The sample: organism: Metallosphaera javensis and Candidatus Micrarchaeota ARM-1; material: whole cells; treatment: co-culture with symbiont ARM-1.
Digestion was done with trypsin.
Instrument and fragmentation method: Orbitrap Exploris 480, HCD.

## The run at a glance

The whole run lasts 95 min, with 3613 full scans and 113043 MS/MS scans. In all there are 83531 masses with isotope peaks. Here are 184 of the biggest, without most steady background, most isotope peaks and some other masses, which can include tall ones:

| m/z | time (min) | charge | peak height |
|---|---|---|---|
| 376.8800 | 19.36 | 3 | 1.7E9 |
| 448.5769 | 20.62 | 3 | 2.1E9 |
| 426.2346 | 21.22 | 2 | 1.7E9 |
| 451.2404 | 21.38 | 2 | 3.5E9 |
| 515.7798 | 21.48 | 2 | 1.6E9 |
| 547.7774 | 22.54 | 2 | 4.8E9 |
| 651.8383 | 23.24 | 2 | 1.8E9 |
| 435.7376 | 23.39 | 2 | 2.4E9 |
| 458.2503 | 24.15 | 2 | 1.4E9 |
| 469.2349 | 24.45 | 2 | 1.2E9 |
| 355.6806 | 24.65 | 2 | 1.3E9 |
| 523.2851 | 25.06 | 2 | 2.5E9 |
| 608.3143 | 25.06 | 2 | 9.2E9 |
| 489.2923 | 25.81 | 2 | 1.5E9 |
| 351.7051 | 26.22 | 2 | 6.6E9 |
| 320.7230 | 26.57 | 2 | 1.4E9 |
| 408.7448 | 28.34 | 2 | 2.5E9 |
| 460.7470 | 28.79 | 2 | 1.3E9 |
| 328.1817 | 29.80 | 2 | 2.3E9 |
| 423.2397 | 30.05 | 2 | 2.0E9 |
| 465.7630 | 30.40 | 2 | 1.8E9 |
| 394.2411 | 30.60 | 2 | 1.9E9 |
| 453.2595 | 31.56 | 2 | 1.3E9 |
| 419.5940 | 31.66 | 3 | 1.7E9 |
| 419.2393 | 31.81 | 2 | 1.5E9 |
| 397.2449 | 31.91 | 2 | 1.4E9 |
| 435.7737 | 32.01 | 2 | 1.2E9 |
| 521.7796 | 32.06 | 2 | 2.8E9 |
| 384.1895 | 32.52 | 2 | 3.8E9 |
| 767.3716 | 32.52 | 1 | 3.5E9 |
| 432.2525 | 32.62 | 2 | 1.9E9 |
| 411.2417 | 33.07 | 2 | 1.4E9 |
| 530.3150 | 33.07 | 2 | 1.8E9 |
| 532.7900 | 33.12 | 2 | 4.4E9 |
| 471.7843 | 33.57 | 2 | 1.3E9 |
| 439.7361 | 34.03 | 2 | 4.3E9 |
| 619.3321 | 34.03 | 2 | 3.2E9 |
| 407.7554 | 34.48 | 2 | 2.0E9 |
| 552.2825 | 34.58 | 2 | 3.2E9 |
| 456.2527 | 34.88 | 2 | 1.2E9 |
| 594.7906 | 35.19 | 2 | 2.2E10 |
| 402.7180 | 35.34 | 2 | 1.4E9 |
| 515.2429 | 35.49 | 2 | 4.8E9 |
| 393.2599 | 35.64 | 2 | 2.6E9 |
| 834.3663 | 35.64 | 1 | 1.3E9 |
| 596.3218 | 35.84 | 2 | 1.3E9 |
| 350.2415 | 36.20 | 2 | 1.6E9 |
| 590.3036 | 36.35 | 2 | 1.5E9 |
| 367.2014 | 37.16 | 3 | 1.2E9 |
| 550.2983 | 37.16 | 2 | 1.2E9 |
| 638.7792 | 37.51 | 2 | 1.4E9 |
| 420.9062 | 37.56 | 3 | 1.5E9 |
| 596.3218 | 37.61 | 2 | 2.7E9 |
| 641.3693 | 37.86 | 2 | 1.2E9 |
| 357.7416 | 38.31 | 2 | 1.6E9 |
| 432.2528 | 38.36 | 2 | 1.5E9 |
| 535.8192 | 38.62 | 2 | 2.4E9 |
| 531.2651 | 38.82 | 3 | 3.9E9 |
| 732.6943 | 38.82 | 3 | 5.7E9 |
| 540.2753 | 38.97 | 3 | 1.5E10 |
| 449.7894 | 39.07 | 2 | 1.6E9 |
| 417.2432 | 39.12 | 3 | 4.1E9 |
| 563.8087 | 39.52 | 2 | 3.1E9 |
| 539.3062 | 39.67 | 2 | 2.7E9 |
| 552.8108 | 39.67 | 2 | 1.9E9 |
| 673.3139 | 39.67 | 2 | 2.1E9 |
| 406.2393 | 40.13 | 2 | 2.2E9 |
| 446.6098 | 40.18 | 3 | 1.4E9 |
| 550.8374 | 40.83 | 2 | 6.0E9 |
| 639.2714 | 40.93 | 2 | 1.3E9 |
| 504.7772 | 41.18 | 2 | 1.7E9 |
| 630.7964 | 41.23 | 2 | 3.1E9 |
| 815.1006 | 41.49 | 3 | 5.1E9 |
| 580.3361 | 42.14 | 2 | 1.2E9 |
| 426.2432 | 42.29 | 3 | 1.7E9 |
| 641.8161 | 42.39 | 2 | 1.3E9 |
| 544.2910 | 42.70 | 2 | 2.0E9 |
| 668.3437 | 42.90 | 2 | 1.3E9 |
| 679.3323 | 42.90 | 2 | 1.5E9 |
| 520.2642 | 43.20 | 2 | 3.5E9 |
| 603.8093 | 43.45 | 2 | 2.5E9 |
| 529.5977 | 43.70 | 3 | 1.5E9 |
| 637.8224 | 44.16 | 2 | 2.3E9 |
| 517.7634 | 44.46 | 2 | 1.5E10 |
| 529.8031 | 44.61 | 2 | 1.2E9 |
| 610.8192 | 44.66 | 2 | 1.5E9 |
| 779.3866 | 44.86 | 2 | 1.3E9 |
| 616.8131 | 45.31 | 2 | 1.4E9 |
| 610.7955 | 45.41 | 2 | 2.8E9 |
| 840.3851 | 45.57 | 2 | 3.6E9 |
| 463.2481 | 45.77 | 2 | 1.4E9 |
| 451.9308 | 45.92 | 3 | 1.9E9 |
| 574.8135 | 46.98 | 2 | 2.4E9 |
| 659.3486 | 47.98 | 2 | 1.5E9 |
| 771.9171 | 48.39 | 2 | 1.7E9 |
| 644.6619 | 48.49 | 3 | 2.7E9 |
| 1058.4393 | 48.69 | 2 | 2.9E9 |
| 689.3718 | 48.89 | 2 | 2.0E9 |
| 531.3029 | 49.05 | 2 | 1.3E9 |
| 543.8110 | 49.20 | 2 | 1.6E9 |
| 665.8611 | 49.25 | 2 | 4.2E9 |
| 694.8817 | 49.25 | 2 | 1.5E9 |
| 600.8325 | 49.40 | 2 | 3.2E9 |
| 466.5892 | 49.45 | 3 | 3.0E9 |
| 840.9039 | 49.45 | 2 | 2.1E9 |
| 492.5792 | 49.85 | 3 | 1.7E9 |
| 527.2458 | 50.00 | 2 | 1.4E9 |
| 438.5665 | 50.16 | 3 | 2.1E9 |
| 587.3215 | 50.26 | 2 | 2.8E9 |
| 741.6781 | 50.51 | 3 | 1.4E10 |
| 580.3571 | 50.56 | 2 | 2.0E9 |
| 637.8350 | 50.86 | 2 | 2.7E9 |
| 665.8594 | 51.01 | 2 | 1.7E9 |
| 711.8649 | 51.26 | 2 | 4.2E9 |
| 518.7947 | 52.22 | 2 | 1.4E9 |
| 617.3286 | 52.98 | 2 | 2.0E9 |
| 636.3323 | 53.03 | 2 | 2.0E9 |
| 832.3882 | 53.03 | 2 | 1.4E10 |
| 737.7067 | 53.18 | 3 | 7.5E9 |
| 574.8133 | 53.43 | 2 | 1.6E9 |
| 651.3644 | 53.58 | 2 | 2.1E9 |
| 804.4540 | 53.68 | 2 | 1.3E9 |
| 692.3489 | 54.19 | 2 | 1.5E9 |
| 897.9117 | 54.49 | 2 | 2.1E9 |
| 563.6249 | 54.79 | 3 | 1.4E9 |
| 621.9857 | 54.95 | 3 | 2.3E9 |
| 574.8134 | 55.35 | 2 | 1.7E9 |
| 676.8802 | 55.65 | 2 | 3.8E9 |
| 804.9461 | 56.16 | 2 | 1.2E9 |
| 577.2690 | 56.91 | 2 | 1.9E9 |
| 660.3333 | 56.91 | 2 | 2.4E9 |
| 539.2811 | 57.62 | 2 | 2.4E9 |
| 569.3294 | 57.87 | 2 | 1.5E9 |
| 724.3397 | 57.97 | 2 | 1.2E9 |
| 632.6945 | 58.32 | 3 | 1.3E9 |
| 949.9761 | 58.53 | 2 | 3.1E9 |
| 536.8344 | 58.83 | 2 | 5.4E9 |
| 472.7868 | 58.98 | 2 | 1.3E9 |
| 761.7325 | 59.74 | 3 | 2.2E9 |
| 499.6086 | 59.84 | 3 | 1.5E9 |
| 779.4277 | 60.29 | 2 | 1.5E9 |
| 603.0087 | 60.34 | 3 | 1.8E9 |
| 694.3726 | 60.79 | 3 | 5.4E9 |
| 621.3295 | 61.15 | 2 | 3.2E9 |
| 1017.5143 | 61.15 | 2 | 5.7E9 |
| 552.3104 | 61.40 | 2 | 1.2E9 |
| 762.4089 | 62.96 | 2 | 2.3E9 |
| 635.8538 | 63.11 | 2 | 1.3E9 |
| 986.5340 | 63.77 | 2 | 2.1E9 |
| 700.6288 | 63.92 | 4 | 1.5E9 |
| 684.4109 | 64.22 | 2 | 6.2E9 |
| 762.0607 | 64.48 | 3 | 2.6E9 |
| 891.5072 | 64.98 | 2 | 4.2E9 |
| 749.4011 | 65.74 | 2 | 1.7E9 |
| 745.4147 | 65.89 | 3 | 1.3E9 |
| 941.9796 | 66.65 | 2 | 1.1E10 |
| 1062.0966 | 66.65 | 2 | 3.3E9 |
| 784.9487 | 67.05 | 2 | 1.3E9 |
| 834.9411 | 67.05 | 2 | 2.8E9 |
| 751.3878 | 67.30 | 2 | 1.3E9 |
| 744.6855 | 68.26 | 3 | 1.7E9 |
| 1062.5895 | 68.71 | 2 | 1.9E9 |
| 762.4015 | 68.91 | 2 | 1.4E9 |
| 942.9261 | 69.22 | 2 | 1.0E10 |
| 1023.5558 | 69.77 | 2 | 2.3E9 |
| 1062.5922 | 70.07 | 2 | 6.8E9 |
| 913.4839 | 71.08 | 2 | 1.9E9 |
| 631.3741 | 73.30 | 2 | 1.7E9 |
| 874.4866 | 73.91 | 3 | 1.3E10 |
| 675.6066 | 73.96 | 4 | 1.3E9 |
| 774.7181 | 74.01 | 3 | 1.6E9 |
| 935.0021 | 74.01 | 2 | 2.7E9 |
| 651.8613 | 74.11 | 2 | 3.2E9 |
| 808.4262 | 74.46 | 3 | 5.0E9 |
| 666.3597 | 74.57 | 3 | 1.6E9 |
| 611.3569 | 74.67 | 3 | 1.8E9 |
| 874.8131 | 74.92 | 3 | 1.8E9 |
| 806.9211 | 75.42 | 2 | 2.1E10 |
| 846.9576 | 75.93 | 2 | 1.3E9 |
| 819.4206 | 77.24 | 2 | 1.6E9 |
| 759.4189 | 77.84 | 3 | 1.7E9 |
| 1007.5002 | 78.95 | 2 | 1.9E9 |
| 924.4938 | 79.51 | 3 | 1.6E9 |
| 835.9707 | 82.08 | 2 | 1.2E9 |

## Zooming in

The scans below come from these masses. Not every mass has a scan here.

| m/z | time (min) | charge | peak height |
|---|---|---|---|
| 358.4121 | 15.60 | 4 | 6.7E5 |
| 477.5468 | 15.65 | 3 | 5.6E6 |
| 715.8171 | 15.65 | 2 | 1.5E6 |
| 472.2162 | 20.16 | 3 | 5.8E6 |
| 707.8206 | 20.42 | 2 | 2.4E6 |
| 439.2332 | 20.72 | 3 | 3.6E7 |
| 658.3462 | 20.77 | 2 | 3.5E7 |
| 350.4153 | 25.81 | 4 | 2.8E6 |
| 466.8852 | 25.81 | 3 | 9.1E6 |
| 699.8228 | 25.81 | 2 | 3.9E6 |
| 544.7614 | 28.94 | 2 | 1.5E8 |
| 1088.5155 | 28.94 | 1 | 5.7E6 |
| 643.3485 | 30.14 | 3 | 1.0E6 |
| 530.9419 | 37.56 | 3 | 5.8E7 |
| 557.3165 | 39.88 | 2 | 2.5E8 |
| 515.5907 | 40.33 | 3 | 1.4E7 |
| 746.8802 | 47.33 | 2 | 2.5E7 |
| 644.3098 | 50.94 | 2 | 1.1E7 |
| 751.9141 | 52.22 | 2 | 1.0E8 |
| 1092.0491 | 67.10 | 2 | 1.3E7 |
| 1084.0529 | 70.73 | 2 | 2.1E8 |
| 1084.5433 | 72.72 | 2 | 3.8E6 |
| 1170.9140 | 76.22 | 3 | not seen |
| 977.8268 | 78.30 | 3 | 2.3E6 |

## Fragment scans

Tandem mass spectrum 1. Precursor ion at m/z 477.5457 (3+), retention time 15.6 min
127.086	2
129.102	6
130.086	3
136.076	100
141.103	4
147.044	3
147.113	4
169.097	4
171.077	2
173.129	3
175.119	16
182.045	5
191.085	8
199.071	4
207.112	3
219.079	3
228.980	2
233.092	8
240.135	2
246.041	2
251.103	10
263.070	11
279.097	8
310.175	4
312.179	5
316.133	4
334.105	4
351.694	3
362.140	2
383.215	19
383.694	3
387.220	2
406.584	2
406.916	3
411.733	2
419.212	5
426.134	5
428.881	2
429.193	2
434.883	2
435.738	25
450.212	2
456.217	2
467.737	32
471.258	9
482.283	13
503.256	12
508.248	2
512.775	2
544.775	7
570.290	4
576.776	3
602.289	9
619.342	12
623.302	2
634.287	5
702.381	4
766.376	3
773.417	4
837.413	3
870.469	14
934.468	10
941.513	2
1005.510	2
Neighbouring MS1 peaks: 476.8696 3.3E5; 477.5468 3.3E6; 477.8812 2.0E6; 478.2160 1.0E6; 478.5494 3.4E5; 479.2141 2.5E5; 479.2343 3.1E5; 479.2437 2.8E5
Ion assignments: 136.076 immonium Y, 141.103 internal-AP-CO, 169.097 internal-AP, 175.119 y1, 191.085 internal-M[Oxidation]A-CO, 219.079 internal-M[Oxidation]A, 240.135 internal-APA, 251.103 a2, 263.070 internal-DM[Oxidation], 279.097 b2, 310.175 y5^2+, 312.179 y2, 316.133 internal-M[Oxidation]AP, 334.105 internal-DM[Oxidation]A, 351.694 y6-CH4SO^2+, 383.215 y3, 383.694 y6^2+, 419.212 y7^2+, 426.134 b3, 435.738 y8-CH4SO^2+, 456.217 parent-CH4SO^3+, 467.737 y8^2+, 471.258 y9-CH4SO^2+, 482.283 y4, 503.256 y9^2+, 544.775 y10-CH4SO^2+, 576.776 y10^2+, 602.289 y11-CH4SO^2+, 619.342 y5, 623.302 internal-PAM[Oxidation]HVA, 634.287 y11^2+, 702.381 y6-CH4SO, 766.376 y6, 773.417 y7-CH4SO, 837.413 y7, 870.469 y8-CH4SO, 934.468 y8, 941.513 y9-CH4SO, 1005.510 y9
Ranked matches: {"YDM[Oxidation]APAM[Oxidation]HVAHR": "good"}

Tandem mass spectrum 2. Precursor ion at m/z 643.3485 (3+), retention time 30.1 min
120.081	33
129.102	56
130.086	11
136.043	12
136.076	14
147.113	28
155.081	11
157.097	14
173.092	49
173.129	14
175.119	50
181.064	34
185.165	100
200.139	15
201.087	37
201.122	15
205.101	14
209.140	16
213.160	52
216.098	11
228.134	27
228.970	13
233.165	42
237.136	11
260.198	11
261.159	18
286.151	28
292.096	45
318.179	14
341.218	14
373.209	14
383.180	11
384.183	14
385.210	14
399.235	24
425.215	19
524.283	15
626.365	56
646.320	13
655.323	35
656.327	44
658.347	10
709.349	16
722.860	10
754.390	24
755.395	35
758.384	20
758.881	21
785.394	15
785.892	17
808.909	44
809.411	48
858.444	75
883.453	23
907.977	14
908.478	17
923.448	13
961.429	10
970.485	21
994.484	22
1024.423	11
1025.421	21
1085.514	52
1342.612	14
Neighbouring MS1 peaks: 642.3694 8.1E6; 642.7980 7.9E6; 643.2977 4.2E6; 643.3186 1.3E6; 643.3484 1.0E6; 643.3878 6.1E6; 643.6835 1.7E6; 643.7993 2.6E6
Ion assignments: 129.102 y1-H2O, 130.086 y1-NH3, 147.113 y1, 185.165 a2, 213.160 b2, 399.235 internal-EIR, 658.347 y11^2+, 722.860 y12^2+, 758.384 y13^2+, 758.881 y13^2+ 13C, 808.909 y14^2+, 809.411 y14^2+ 13C, 858.444 y15^2+, 907.977 y16^2+, 908.478 y16^2+ 13C
Ranked matches: {"IVVTAEIRPSEDEDKVK": "good"}
Probable co-eluting peptide: AEDSQVMVYSR, charge 2, m/z 642.80; its peaks: 175.119 y1, 201.087 b2, 425.215 y3, 524.283 y4, 655.323 y5, 754.390 y6

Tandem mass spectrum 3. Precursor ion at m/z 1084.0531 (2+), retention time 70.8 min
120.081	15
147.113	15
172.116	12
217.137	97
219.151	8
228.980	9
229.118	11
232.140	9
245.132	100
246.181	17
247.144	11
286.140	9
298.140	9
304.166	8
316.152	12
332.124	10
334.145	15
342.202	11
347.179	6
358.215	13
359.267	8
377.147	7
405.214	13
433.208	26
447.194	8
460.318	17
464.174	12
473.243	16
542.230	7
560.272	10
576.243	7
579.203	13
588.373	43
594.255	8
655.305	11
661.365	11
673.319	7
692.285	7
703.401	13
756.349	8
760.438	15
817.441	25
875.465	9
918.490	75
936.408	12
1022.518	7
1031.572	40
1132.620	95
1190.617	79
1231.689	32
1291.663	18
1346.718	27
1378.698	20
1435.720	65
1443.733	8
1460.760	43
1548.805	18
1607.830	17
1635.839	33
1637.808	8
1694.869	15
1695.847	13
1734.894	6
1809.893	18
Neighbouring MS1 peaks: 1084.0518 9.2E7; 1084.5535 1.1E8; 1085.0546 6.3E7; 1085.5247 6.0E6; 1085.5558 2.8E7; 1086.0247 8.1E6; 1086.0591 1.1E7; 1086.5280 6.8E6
Ion assignments: 120.081 immonium F, 147.113 y1, 217.137 a2, 229.118 internal-ID, 245.132 b2, 246.181 y2, 298.140 internal-IDS-H2O, 316.152 internal-IDS, 342.202 internal-LID, 358.215 b3, 359.267 y3, 377.147 internal-FND, 460.318 y4, 473.243 b4, 560.272 b5, 588.373 y6, 703.401 y7, 817.441 y8, 918.490 y9, 936.408 b8, 1031.572 y10, 1132.620 y11, 1231.689 y12, 1346.718 y13, 1443.733 y14-NH3, 1460.760 y14, 1607.830 y15, 1694.869 y16, 1809.893 y17
Ranked matches: {"MLIDSFNDVTITNDGATIVK": "firm"}

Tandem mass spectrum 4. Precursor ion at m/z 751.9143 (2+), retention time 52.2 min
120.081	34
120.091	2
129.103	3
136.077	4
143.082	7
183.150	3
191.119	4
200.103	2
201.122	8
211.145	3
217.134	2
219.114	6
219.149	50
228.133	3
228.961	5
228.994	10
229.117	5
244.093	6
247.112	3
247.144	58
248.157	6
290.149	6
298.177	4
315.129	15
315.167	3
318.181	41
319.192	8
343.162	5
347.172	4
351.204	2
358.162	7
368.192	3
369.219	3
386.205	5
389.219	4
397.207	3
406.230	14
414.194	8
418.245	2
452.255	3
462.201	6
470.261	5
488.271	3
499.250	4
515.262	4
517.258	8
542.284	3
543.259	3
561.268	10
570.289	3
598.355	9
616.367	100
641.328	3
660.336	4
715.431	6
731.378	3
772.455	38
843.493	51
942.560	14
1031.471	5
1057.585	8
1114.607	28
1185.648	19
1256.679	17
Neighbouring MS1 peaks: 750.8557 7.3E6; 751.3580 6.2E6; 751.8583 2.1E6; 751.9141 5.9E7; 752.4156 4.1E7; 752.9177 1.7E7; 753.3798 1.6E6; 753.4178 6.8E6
Ion assignments: 120.081 immonium F, 129.103 y1-H2O, 143.082 internal-AA, 183.150 internal-PL-CO, 191.119 internal-FA-CO, 200.103 internal-AAG, 201.122 internal-LS, 211.145 internal-PL, 219.114 internal-FA, 219.149 a2, 228.133 internal-VAG, 244.093 internal-AGD, 247.144 b2, 248.157 y2, 290.149 internal-FAA, 298.177 internal-PLS, 315.129 internal-AAGD, 318.181 b3, 319.192 y3, 343.162 internal-AGDV, 347.172 internal-FAAG, 389.219 b4, 406.230 y4, 470.261 internal-PLSAT, 543.259 b6-H2O, 561.268 b6, 598.355 y6-H2O, 616.367 y6, 660.336 b7, 715.431 y7, 731.378 b8, 772.455 y8, 843.493 y9, 942.560 y10, 1057.585 y11, 1114.607 y12, 1185.648 y13, 1256.679 y14
Ranked matches: {"VFAAGDVAGVPLSATK": "firm"}

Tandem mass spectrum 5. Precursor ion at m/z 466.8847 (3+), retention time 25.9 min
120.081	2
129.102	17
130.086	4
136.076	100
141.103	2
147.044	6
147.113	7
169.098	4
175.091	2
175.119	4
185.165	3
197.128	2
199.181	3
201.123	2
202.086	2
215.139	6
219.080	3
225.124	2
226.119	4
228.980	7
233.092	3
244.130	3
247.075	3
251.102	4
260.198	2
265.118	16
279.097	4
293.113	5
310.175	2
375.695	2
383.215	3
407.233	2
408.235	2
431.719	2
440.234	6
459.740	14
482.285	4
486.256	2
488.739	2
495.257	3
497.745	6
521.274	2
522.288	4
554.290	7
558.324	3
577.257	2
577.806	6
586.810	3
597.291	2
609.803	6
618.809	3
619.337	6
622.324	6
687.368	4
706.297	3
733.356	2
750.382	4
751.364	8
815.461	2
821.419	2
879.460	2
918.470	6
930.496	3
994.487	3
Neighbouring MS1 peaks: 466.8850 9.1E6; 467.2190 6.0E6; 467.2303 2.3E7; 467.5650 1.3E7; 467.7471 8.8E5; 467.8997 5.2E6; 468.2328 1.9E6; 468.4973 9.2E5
Against scan 1, this peptide measures about 31.98 Da lighter. The peaks in common include that scan's b2, y1, y3, y4, y5 and y5^2+.
Ion assignments: 136.076 immonium Y, 141.103 internal-AP-CO, 169.098 internal-AP, 175.119 y1, 219.080 internal-DM-CO, 247.075 internal-DM, 251.102 a2, 279.097 b2, 310.175 y5^2+, 375.695 y6^2+, 383.215 y3, 459.740 y8^2+, 482.285 y4, 495.257 y9^2+, 619.337 y5, 733.356 y6-NH3, 750.382 y6, 821.419 y7, 918.470 y8
Ranked matches: {"YDMAPAMHVAHR": "firm"}

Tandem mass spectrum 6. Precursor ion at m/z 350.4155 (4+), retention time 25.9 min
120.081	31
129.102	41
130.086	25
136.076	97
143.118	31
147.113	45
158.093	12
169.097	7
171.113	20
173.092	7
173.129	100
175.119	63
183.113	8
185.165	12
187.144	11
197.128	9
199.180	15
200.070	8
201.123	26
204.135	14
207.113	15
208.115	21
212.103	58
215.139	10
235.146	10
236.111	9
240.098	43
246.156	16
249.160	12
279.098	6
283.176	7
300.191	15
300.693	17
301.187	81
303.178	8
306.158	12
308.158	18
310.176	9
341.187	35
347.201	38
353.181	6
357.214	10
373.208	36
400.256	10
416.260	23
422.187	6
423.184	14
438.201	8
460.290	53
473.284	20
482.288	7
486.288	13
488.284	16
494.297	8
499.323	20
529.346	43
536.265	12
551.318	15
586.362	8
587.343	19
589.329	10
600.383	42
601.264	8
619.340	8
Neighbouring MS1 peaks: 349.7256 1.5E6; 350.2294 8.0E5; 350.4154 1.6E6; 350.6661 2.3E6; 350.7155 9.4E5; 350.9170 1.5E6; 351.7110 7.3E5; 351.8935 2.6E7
The same neutral mass as scan 5, at another charge and at about the same time. Shared peaks include scan 5's b2, y1, y4, y5 and y5^2+.
Ion assignments: 136.076 immonium Y, 158.093 y1-NH3, 175.119 y1, 279.098 b2, 310.176 y5^2+, 482.288 y4, 619.340 y5
Ranked matches: {"YDMAPAMHVAHR": "good"}

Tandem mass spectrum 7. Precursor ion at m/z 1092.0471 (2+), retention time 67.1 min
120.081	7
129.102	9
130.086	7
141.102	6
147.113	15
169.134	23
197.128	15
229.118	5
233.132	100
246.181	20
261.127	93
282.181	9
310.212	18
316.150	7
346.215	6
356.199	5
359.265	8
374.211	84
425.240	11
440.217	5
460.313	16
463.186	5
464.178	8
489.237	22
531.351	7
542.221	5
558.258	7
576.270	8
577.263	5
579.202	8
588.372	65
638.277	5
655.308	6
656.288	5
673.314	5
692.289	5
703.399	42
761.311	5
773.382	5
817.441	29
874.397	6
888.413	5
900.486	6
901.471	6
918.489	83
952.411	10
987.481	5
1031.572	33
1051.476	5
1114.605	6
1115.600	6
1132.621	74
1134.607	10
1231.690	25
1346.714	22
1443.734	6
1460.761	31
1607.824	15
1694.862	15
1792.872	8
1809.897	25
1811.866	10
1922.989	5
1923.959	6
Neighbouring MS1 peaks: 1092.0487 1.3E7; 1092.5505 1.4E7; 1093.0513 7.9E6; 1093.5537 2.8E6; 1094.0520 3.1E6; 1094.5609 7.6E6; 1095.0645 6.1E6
Against scan 3, the neutral mass is about 15.99 Da heavier. Recurring here: scan 3's y10, y11, y12, y13, y14, y15, y16 and y17. Shifted by that mass: scan 3's b2 to 261.127, b3 to 374.211, b4 to 489.237, b5 to 576.270, b8 to 952.411.
Ion assignments: 120.081 immonium F, 129.102 y1-H2O, 130.086 y1-NH3, 147.113 y1, 197.128 b2-CH4SO, 229.118 internal-ID, 233.132 a2, 246.181 y2, 261.127 b2, 310.212 b3-CH4SO, 316.150 internal-IDS, 346.215 a3, 356.199 b3-H2O, 359.265 y3, 374.211 b3, 425.240 b4-CH4SO, 460.313 y4, 464.178 internal-DSFN, 489.237 b4, 531.351 y5, 558.258 b5-H2O, 576.270 b5, 588.372 y6, 703.399 y7, 773.382 b7-CH4SO, 817.441 y8, 888.413 b8-CH4SO, 900.486 y9-H2O, 901.471 y9-NH3, 918.489 y9, 952.411 b8, 987.481 b9-CH4SO, 1031.572 y10, 1051.476 b9, 1114.605 y11-H2O, 1115.600 y11-NH3, 1132.621 y11, 1231.690 y12, 1346.714 y13, 1443.734 y14-NH3, 1460.761 y14, 1607.824 y15, 1694.862 y16, 1792.872 y17-NH3, 1809.897 y17
Ranked matches: {"M[Oxidation]LIDSFNDVTITNDGATIVK": "firm"}

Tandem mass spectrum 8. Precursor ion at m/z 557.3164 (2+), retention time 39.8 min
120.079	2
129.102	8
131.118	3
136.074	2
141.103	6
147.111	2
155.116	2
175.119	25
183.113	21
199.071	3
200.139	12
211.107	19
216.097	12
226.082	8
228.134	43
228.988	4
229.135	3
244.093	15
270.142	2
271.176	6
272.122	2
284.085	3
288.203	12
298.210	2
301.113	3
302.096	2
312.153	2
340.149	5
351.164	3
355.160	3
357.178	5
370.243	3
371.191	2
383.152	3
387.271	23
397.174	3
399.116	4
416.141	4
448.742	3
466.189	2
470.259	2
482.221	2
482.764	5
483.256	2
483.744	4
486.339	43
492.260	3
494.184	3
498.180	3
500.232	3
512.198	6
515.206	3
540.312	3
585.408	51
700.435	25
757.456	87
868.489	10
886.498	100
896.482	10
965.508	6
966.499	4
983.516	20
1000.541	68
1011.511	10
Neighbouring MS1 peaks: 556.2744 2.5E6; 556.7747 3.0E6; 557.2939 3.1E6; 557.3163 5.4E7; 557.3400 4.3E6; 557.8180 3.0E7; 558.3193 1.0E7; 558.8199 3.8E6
Ion assignments: 175.119 y1, 200.139 a2, 211.107 b2-NH3, 216.097 internal-NE-CO, 226.082 internal-NE-H2O, 228.134 b2, 229.135 b2 13C, 244.093 internal-NE, 271.176 y2-NH3, 272.122 internal-GDV, 284.085 internal-EGD-H2O, 288.203 y2, 298.210 internal-VVV, 301.113 internal-NEG, 302.096 internal-EGD, 340.149 b3-NH3, 357.178 b3, 370.243 y3-NH3, 371.191 internal-GDVV, 387.271 y3, 397.174 b4-NH3, 416.141 internal-NEGD, 486.339 y4, 492.260 y9-NH3^2+, 512.198 b5-NH3, 585.408 y5, 700.435 y6, 757.456 y7, 868.489 y8-H2O, 886.498 y8, 983.516 y9-NH3, 1000.541 y9
Ranked matches: {"INEGDVVVIR": "firm"}

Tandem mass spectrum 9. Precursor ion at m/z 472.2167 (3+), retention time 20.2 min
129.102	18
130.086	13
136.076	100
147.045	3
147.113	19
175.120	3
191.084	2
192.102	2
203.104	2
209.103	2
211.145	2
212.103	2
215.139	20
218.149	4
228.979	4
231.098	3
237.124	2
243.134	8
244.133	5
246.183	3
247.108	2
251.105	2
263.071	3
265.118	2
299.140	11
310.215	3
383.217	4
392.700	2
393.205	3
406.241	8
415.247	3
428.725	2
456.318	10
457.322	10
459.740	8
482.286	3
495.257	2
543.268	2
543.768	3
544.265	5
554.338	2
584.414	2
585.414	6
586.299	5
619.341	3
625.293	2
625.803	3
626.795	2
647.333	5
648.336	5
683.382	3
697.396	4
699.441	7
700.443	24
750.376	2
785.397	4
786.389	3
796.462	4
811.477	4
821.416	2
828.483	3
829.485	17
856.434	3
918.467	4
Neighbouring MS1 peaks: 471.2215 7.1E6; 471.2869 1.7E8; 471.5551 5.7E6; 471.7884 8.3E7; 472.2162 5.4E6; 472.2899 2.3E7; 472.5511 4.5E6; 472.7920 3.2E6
Against scan 1, this peptide measures about 15.99 Da lighter. The peaks in common include that scan's y1, y3, y4 and y5. Shifted by that mass, divided by the ion's charge: that scan's y6 to 750.376, y7 to 821.416, y8 to 918.467, y8^2+ to 459.740, y9^2+ to 495.257.
Ion assignments: 136.076 immonium Y, 175.120 y1, 251.105 a2, 383.217 y3, 459.740 y8^2+, 482.286 y4, 495.257 y9^2+, 619.341 y5, 750.376 y6, 821.416 y7, 918.467 y8
Ranked matches: {"YDM[Oxidation]APAMHVAHR": "firm"}

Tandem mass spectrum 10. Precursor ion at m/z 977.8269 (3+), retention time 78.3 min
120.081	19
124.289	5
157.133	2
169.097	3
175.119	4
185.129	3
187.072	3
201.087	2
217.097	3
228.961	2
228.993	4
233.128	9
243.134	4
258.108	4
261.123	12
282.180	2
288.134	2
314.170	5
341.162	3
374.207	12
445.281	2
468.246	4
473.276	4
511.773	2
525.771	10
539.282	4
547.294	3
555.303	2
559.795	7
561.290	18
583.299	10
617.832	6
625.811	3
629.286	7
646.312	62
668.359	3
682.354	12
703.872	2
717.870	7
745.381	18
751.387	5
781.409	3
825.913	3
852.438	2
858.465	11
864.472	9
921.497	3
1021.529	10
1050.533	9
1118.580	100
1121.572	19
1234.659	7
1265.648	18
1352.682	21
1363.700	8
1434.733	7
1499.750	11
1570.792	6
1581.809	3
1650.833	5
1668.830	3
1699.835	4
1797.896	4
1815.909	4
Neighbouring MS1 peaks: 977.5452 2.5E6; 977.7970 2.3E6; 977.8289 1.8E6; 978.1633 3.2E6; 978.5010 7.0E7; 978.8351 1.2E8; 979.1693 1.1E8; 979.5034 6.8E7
Ion assignments: nothing assigned
Ranked matches: no peptide assigned

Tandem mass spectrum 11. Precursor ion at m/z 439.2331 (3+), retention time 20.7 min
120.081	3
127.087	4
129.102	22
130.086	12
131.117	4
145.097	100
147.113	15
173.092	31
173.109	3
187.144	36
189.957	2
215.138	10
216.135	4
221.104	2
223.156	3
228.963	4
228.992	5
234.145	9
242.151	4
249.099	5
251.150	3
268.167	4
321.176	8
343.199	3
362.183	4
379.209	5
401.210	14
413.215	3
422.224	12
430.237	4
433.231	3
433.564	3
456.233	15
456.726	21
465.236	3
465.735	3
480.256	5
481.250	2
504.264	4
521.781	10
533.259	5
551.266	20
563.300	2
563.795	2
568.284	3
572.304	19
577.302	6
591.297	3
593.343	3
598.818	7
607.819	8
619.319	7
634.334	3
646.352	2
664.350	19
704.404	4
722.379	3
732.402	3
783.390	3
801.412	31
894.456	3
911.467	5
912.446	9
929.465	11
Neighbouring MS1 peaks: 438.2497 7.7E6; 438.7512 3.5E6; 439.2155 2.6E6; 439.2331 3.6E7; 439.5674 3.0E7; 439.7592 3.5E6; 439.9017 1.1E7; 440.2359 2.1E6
Ion assignments: 129.102 y1-H2O, 130.086 y1-NH3, 145.097 a2, 147.113 y1, 173.092 b2, 187.144 internal-TL-CO, 215.138 internal-TL, 216.135 y2-H2O, 223.156 internal-HI-CO, 234.145 y2, 242.151 internal-LQ, 251.150 internal-HI, 321.176 y3, 343.199 internal-TLQ, 379.209 internal-LQH, 401.210 y7^2+, 422.224 y4, 433.231 parent-H2O^3+, 433.564 parent-NH3^3+, 456.233 y8-H2O^2+, 456.726 y8-NH3^2+, 465.236 y8^2+, 465.735 y8^2+ 13C, 480.256 internal-TLQH, 521.781 y9^2+, 533.259 y5-H2O, 551.266 y5, 563.300 y10-H2O^2+, 563.795 y10-NH3^2+, 572.304 y10^2+, 598.818 y11-H2O^2+, 607.819 y11^2+, 634.334 b6-H2O, 664.350 y6, 783.390 y7-H2O, 801.412 y7, 894.456 b8, 911.467 y8-H2O, 912.446 y8-NH3, 929.465 y8
Ranked matches: {"TATLQHIETSSK": "firm"}

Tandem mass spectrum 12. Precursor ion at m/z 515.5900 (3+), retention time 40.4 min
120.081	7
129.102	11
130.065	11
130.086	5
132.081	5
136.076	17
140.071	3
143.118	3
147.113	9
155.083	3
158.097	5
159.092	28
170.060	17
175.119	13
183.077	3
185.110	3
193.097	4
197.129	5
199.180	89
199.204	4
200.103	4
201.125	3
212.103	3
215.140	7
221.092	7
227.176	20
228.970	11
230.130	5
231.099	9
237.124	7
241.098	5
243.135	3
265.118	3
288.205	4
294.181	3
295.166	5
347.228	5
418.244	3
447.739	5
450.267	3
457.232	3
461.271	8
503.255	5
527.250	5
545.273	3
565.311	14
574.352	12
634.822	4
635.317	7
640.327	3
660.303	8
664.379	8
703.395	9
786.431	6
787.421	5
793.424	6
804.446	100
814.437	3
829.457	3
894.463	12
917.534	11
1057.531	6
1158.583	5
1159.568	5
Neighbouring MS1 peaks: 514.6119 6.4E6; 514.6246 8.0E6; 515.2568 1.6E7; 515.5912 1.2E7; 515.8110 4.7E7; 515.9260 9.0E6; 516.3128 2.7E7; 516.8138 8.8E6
Ion assignments: 120.081 immonium F, 136.076 immonium Y, 159.092 immonium W, 175.119 y1, 230.130 a2, 418.244 y3, 447.739 y7^2+, 565.311 y4, 634.822 y10-H2O^2+, 635.317 y10-NH3^2+, 664.379 y5, 793.424 y6, 894.463 y7, 1057.531 y8, 1158.583 y9
Ranked matches: {"WAQTYTEVFKDR via the M+1 peak": "firm"}

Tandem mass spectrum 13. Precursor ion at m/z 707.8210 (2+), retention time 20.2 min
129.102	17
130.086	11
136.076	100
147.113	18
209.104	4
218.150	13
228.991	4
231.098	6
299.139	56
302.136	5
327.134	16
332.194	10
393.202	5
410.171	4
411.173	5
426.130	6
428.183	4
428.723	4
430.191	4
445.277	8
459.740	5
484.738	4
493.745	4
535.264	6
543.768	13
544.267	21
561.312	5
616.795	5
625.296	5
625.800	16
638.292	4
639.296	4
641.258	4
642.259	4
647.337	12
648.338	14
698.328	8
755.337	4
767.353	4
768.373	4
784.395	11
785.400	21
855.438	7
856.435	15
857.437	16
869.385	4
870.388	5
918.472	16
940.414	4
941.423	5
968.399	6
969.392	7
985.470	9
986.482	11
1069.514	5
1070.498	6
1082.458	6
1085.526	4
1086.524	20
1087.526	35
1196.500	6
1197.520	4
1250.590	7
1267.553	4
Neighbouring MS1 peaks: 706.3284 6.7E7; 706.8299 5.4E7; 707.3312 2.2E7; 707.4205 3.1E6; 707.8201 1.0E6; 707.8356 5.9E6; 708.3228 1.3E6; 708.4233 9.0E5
Against scan 1, this peptide measures about 15.99 Da lighter. Shared peaks include scan 1's b3. Moved by the same mass, divided by the ion's charge: that scan's y8 to 918.472, y8^2+ to 459.740.
Ion assignments: 136.076 immonium Y, 426.130 b3, 459.740 y8^2+, 918.472 y8
Ranked matches: {"YDM[Oxidation]APAMHVAHR": "tentative"}

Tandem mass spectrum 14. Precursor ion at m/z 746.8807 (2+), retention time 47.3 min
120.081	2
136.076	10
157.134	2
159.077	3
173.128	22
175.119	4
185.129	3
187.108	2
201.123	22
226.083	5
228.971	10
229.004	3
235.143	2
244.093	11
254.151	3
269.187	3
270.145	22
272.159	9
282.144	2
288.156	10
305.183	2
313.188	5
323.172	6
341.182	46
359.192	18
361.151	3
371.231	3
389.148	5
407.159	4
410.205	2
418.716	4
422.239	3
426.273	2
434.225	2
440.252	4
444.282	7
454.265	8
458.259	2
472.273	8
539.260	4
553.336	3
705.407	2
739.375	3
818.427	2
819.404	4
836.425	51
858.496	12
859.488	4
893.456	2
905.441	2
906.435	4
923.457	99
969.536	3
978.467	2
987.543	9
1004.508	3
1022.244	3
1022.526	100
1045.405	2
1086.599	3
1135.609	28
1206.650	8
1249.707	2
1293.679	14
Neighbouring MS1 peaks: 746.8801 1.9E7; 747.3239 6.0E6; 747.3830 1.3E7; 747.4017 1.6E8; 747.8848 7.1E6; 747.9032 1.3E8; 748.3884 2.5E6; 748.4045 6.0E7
Ion assignments: 136.076 immonium Y, 226.083 b2-H2O, 244.093 b2, 288.156 y3-NH3, 305.183 y3, 389.148 b3-H2O, 407.159 b3, 434.225 y4, 858.496 y8, 969.536 y9-H2O, 987.543 y9, 1086.599 y10
Ranked matches: {"ENYVEPTLIEASK": "good"}
Probable co-eluting peptide: SLSAIVSPTVNSYR, charge 2, m/z 747.40; its peaks: 175.119 y1, 201.123 b2, 359.192 b4, 539.260 y4, 739.375 y6, 836.425 y7, 923.457 y8, 1022.526 y9, 1135.609 y10, 1206.650 y11, 1293.679 y12

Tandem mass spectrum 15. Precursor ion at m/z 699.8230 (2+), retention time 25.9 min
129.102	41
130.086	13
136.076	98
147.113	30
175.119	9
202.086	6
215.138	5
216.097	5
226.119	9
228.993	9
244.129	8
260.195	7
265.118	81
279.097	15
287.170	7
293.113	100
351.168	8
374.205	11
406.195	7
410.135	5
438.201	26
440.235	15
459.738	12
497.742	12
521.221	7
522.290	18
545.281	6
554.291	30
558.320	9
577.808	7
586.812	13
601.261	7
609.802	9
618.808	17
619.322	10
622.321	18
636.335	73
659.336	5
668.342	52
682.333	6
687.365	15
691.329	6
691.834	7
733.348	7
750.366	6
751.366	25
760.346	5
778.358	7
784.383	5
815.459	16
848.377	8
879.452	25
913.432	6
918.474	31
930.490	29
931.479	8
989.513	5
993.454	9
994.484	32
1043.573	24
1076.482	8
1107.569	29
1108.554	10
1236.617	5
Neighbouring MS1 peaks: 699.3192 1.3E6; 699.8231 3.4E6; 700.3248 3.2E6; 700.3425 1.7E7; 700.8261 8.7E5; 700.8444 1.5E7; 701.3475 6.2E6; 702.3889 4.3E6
Same neutral mass as scan 5, in a different charge state and at about the same time. The peaks in common include that scan's b2, y1, y8 and y8^2+.
Ion assignments: 136.076 immonium Y, 175.119 y1, 279.097 b2, 410.135 b3, 459.738 y8^2+, 733.348 y6-NH3, 918.474 y8, 989.513 y9
Ranked matches: {"YDMAPAMHVAHR": "good"}

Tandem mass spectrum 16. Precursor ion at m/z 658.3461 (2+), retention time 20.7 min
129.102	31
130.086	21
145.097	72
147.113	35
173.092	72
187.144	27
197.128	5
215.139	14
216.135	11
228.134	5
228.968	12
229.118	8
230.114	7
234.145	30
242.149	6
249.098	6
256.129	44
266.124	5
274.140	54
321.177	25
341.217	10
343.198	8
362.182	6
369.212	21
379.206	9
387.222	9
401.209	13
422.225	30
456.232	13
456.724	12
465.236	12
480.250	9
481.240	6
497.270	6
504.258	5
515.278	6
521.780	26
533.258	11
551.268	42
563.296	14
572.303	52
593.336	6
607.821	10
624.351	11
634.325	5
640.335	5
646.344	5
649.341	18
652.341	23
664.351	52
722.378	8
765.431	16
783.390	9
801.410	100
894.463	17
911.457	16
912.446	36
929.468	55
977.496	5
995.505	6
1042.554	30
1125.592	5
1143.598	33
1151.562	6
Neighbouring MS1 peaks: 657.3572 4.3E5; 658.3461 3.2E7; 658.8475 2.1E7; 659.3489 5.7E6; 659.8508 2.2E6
The same neutral mass as scan 11, in a different charge state and at about the same time. Shared peaks include that scan's y6, y7, y7^2+, y8, y8^2+, y9^2+, y10^2+ and y11^2+.
Ion assignments: 129.102 y1-H2O, 130.086 y1-NH3, 145.097 a2, 147.113 y1, 173.092 b2, 187.144 internal-TL-CO, 197.128 internal-TL-H2O, 215.139 internal-TL, 216.135 y2-H2O, 234.145 y2, 242.149 internal-LQ, 256.129 b3-H2O, 266.124 internal-QH, 274.140 b3, 321.177 y3, 343.198 internal-TLQ, 369.212 b4-H2O, 379.206 internal-LQH, 387.222 b4, 401.209 y7^2+, 422.225 y4, 456.232 y8-H2O^2+, 456.724 y8-NH3^2+, 465.236 y8^2+, 481.240 internal-HIET, 497.270 b5-H2O, 515.278 b5, 521.780 y9^2+, 533.258 y5-H2O, 551.268 y5, 563.296 y10-H2O^2+, 572.303 y10^2+, 607.821 y11^2+, 624.351 a6, 634.325 b6-H2O, 646.344 y6-H2O, 649.341 parent-H2O^2+, 652.341 b6, 664.351 y6, 765.431 b7, 801.410 y7, 894.463 b8, 911.457 y8-H2O, 912.446 y8-NH3, 929.468 y8, 977.496 b9-H2O, 1042.554 y9, 1125.592 y10-H2O, 1143.598 y10, 1151.562 b11-H2O
Ranked matches: {"TATLQHIETSSK": "firm"}

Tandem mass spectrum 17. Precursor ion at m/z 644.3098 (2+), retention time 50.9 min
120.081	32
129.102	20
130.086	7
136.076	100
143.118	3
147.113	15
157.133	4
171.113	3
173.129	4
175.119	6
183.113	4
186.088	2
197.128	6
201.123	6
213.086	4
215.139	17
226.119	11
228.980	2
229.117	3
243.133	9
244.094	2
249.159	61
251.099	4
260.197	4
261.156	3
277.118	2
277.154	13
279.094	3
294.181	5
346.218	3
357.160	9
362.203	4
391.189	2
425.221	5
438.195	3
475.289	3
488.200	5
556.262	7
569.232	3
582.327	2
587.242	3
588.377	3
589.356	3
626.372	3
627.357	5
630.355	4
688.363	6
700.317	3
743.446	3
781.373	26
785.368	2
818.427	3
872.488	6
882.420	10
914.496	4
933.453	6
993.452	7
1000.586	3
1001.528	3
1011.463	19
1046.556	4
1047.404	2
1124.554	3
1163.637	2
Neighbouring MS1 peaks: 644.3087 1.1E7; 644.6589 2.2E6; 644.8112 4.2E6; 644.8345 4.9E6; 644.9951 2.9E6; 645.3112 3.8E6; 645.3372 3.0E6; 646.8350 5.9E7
Ion assignments: 120.081 immonium F, 129.102 y1-H2O, 130.086 y1-NH3, 136.076 immonium Y, 147.113 y1, 215.139 internal-IE-CO, 226.119 internal-PQ, 243.133 internal-IE, 249.159 a2, 277.154 b2, 294.181 y2, 357.160 internal-PQM, 391.189 y6^2+, 425.221 y3, 488.200 internal-PQMM, 556.262 y4, 781.373 y6, 882.420 y7, 993.452 y8-H2O, 1011.463 y8, 1124.554 y9
Ranked matches: {"YIETPQMMFK": "firm"}

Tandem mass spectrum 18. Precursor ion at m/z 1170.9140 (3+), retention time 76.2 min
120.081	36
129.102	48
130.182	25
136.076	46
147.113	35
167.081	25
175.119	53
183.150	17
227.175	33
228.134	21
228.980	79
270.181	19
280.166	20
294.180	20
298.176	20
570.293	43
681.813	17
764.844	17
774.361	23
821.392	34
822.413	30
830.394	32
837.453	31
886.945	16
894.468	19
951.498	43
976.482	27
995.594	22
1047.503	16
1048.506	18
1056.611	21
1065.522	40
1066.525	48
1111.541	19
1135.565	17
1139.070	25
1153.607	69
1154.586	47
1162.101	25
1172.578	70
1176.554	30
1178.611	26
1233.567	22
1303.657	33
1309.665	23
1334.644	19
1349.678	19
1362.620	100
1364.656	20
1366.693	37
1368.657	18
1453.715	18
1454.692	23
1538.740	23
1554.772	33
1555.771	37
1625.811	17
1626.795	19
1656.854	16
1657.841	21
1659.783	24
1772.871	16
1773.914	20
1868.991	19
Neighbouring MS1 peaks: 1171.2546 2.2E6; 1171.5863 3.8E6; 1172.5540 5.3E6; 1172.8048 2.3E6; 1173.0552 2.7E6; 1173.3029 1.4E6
Ion assignments: 120.081 immonium F, 129.102 y1-H2O, 136.076 immonium Y, 147.113 y1, 227.175 internal-II, 228.134 internal-LN, 280.166 internal-PSI-H2O, 294.180 y2, 298.176 internal-PSI, 570.293 y4, 681.813 b12^2+, 764.844 b14-H2O^2+, 821.392 b15-H2O^2+, 830.394 b15^2+, 837.453 y7, 886.945 b16^2+, 894.468 y8, 951.498 y9, 976.482 b8, 1047.503 b9, 1048.506 y10-NH3, 1065.522 y10, 1066.525 y10 13C, 1176.554 b10, 1178.611 y11, 1233.567 b11, 1309.665 y12, 1349.678 y13-NH3, 1362.620 b12, 1366.693 y13, 1453.715 y14, 1554.772 y15, 1555.771 y15 13C, 1625.811 y16, 1659.783 b15, 1772.871 b16
Ranked matches: {"IEGYREDIAEGEPSIILATSGMLNGGPAVEFFK": "good"}

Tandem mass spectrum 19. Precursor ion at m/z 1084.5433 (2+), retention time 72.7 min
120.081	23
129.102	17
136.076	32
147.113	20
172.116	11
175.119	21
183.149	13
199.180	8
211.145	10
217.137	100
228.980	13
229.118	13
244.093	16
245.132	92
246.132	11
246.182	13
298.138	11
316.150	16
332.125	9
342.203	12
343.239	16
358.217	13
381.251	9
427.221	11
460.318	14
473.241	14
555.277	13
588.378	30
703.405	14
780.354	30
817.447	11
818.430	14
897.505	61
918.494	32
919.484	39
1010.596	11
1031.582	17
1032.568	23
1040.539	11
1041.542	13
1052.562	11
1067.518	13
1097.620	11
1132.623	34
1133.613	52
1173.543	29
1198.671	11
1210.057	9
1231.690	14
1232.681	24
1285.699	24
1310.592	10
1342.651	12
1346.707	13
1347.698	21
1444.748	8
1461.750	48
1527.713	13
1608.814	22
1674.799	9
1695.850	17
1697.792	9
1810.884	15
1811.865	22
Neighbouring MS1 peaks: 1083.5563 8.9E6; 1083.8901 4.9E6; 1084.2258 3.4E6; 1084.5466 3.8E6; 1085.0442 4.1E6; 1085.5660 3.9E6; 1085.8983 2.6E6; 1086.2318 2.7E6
Against scan 3, the neutral mass is about 0.98 Da heavier. The peaks in common include that scan's b2, b3, b4, y1, y2, y4, y6 and y7. Moved by the same mass: that scan's y8 to 818.430, y9 to 919.484, y10 to 1032.568, y11 to 1133.613, y12 to 1232.681.
Ion assignments: 120.081 immonium F, 129.102 y1-H2O, 147.113 y1, 217.137 a2, 229.118 internal-ID, 244.093 internal-DGA, 245.132 b2, 246.182 y2, 316.150 internal-IDS, 342.203 internal-LID, 358.217 b3, 460.318 y4, 473.241 b4, 588.378 y6, 703.405 y7, 818.430 y8, 919.484 y9, 1032.568 y10, 1133.613 y11, 1232.681 y12, 1347.698 y13, 1444.748 y14-NH3, 1461.750 y14, 1608.814 y15, 1695.850 y16, 1810.884 y17
Ranked matches: {"MLIDSFNDVTITN[Deamidated]DGATIVK": "good"}

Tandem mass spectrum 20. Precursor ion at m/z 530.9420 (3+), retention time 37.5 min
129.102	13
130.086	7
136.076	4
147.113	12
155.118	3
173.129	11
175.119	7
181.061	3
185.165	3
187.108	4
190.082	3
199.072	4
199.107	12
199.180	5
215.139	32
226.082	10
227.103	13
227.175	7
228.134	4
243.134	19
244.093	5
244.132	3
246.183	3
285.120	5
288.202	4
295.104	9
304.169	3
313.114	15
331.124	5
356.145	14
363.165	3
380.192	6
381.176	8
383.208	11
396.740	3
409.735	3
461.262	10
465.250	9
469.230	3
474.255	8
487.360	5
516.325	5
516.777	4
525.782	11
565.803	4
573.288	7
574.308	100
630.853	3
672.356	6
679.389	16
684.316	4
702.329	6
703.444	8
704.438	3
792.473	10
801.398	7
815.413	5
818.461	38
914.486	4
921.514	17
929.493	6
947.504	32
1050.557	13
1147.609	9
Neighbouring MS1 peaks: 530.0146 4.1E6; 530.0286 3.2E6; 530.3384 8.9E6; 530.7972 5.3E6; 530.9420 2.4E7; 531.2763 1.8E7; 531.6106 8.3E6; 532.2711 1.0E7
Ion assignments: nothing assigned
Ranked matches: none found

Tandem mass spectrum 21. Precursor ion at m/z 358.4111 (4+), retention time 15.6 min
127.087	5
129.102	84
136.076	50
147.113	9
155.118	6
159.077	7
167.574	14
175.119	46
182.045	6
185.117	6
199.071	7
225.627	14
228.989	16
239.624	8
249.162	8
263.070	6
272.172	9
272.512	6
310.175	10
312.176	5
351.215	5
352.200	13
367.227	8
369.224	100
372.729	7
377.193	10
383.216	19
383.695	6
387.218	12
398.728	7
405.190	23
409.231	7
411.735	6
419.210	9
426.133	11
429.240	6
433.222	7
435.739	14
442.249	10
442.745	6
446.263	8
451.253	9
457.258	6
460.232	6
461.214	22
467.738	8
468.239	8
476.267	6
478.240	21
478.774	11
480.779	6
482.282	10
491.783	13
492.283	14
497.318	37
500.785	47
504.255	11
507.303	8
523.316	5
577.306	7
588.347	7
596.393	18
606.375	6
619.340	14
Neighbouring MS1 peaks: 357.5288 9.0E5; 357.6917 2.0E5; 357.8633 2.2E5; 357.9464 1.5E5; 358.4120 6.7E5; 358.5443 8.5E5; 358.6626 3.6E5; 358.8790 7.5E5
Same neutral mass as scan 1, at another charge and at about the same time. Shared peaks include scan 1's y2, y3, y4, y5, y5^2+, y6^2+, y7^2+ and y8^2+.
Ion assignments: 136.076 immonium Y, 175.119 y1, 310.175 y5^2+, 312.176 y2, 383.216 y3, 383.695 y6^2+, 419.210 y7^2+, 426.133 b3, 435.739 y8-CH4SO^2+, 467.738 y8^2+, 468.239 y8^2+ 13C, 482.282 y4, 619.340 y5
Ranked matches: {"YDM[Oxidation]APAM[Oxidation]HVAHR": "good"}

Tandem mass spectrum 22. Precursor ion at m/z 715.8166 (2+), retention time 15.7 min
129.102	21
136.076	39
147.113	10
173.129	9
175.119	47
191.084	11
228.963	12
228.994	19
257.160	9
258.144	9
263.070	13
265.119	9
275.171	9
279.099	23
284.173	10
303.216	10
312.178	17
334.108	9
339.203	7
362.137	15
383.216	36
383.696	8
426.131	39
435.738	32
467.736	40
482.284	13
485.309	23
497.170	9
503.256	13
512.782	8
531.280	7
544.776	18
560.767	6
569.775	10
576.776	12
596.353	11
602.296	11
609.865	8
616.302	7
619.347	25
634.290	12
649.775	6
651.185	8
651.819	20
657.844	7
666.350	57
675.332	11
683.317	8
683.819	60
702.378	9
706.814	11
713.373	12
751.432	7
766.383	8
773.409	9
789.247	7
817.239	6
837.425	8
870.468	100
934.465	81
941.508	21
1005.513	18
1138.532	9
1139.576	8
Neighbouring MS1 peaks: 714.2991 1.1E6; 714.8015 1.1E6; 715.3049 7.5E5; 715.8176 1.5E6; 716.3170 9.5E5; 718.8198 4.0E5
Same neutral mass as scan 21, in a different charge state and at about the same time. Shared peaks include that scan's b3, y1, y2, y3, y4, y5, y6^2+ and y8^2+.
Ion assignments: 136.076 immonium Y, 175.119 y1, 279.099 b2, 312.178 y2, 334.108 internal-DM[Oxidation]A, 362.137 b3-CH4SO, 383.216 y3, 383.696 y6^2+, 426.131 b3, 435.738 y8-CH4SO^2+, 467.736 y8^2+, 482.284 y4, 497.170 b4, 503.256 y9^2+, 544.776 y10-CH4SO^2+, 576.776 y10^2+, 619.347 y5, 634.290 y11^2+, 683.819 parent-CH4SO^2+, 702.378 y6-CH4SO, 706.814 parent-H2O^2+, 766.383 y6, 837.425 y7, 870.468 y8-CH4SO, 934.465 y8, 941.508 y9-CH4SO, 1005.513 y9
Ranked matches: {"YDM[Oxidation]APAM[Oxidation]HVAHR": "firm"}

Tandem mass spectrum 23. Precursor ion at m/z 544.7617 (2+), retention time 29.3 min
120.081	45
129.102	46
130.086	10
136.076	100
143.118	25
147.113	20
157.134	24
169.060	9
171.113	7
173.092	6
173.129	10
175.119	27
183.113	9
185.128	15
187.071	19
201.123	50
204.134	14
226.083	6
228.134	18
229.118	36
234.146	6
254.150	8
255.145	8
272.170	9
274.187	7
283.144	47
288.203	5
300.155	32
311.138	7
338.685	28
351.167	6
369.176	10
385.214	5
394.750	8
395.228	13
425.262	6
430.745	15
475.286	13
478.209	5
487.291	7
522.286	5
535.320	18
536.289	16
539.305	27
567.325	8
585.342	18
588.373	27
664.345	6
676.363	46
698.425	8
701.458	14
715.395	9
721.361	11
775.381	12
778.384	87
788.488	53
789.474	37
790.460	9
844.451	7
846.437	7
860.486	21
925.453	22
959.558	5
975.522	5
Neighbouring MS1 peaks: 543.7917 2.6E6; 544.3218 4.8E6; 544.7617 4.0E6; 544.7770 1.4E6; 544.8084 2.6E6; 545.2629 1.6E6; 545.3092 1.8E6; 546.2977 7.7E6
Ion assignments: 120.081 immonium F, 136.076 immonium Y, 175.119 y1, 255.145 y2-NH3, 272.170 y2, 283.144 a2, 311.138 b2, 536.289 y4, 664.345 y5, 721.361 y6, 778.384 y7, 925.453 y8
Ranked matches: {"YFGGQTYPR": "firm"}

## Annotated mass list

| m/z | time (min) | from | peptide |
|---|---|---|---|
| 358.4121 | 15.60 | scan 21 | YDM[Oxidation]APAM[Oxidation]HVAHR |
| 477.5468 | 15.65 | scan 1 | YDM[Oxidation]APAM[Oxidation]HVAHR |
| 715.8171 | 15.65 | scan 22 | YDM[Oxidation]APAM[Oxidation]HVAHR |
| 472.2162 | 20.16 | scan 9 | YDM[Oxidation]APAMHVAHR |
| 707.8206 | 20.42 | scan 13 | YDM[Oxidation]APAMHVAHR (uncertain) |
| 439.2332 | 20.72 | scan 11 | TATLQHIETSSK |
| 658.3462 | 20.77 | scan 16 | TATLQHIETSSK |
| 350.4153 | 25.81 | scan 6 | YDMAPAMHVAHR |
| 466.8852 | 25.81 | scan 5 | YDMAPAMHVAHR |
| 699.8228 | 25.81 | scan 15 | YDMAPAMHVAHR |
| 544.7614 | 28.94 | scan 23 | YFGGQTYPR |
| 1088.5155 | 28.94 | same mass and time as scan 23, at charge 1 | YFGGQTYPR |
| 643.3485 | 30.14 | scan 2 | IVVTAEIRPSEDEDKVK |
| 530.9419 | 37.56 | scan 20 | unassigned |
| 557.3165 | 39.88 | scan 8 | INEGDVVVIR |
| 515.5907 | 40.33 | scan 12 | WAQTYTEVFKDR via the M+1 peak |
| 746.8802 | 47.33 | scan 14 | ENYVEPTLIEASK |
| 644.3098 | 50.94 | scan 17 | YIETPQMMFK |
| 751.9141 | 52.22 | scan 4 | VFAAGDVAGVPLSATK |
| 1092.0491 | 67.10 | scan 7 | M[Oxidation]LIDSFNDVTITNDGATIVK |
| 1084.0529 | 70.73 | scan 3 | MLIDSFNDVTITNDGATIVK |
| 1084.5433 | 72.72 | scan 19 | MLIDSFNDVTITN[Deamidated]DGATIVK |
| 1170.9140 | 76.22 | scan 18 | IEGYREDIAEGEPSIILATSGMLNGGPAVEFFK |
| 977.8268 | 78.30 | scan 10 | unassigned |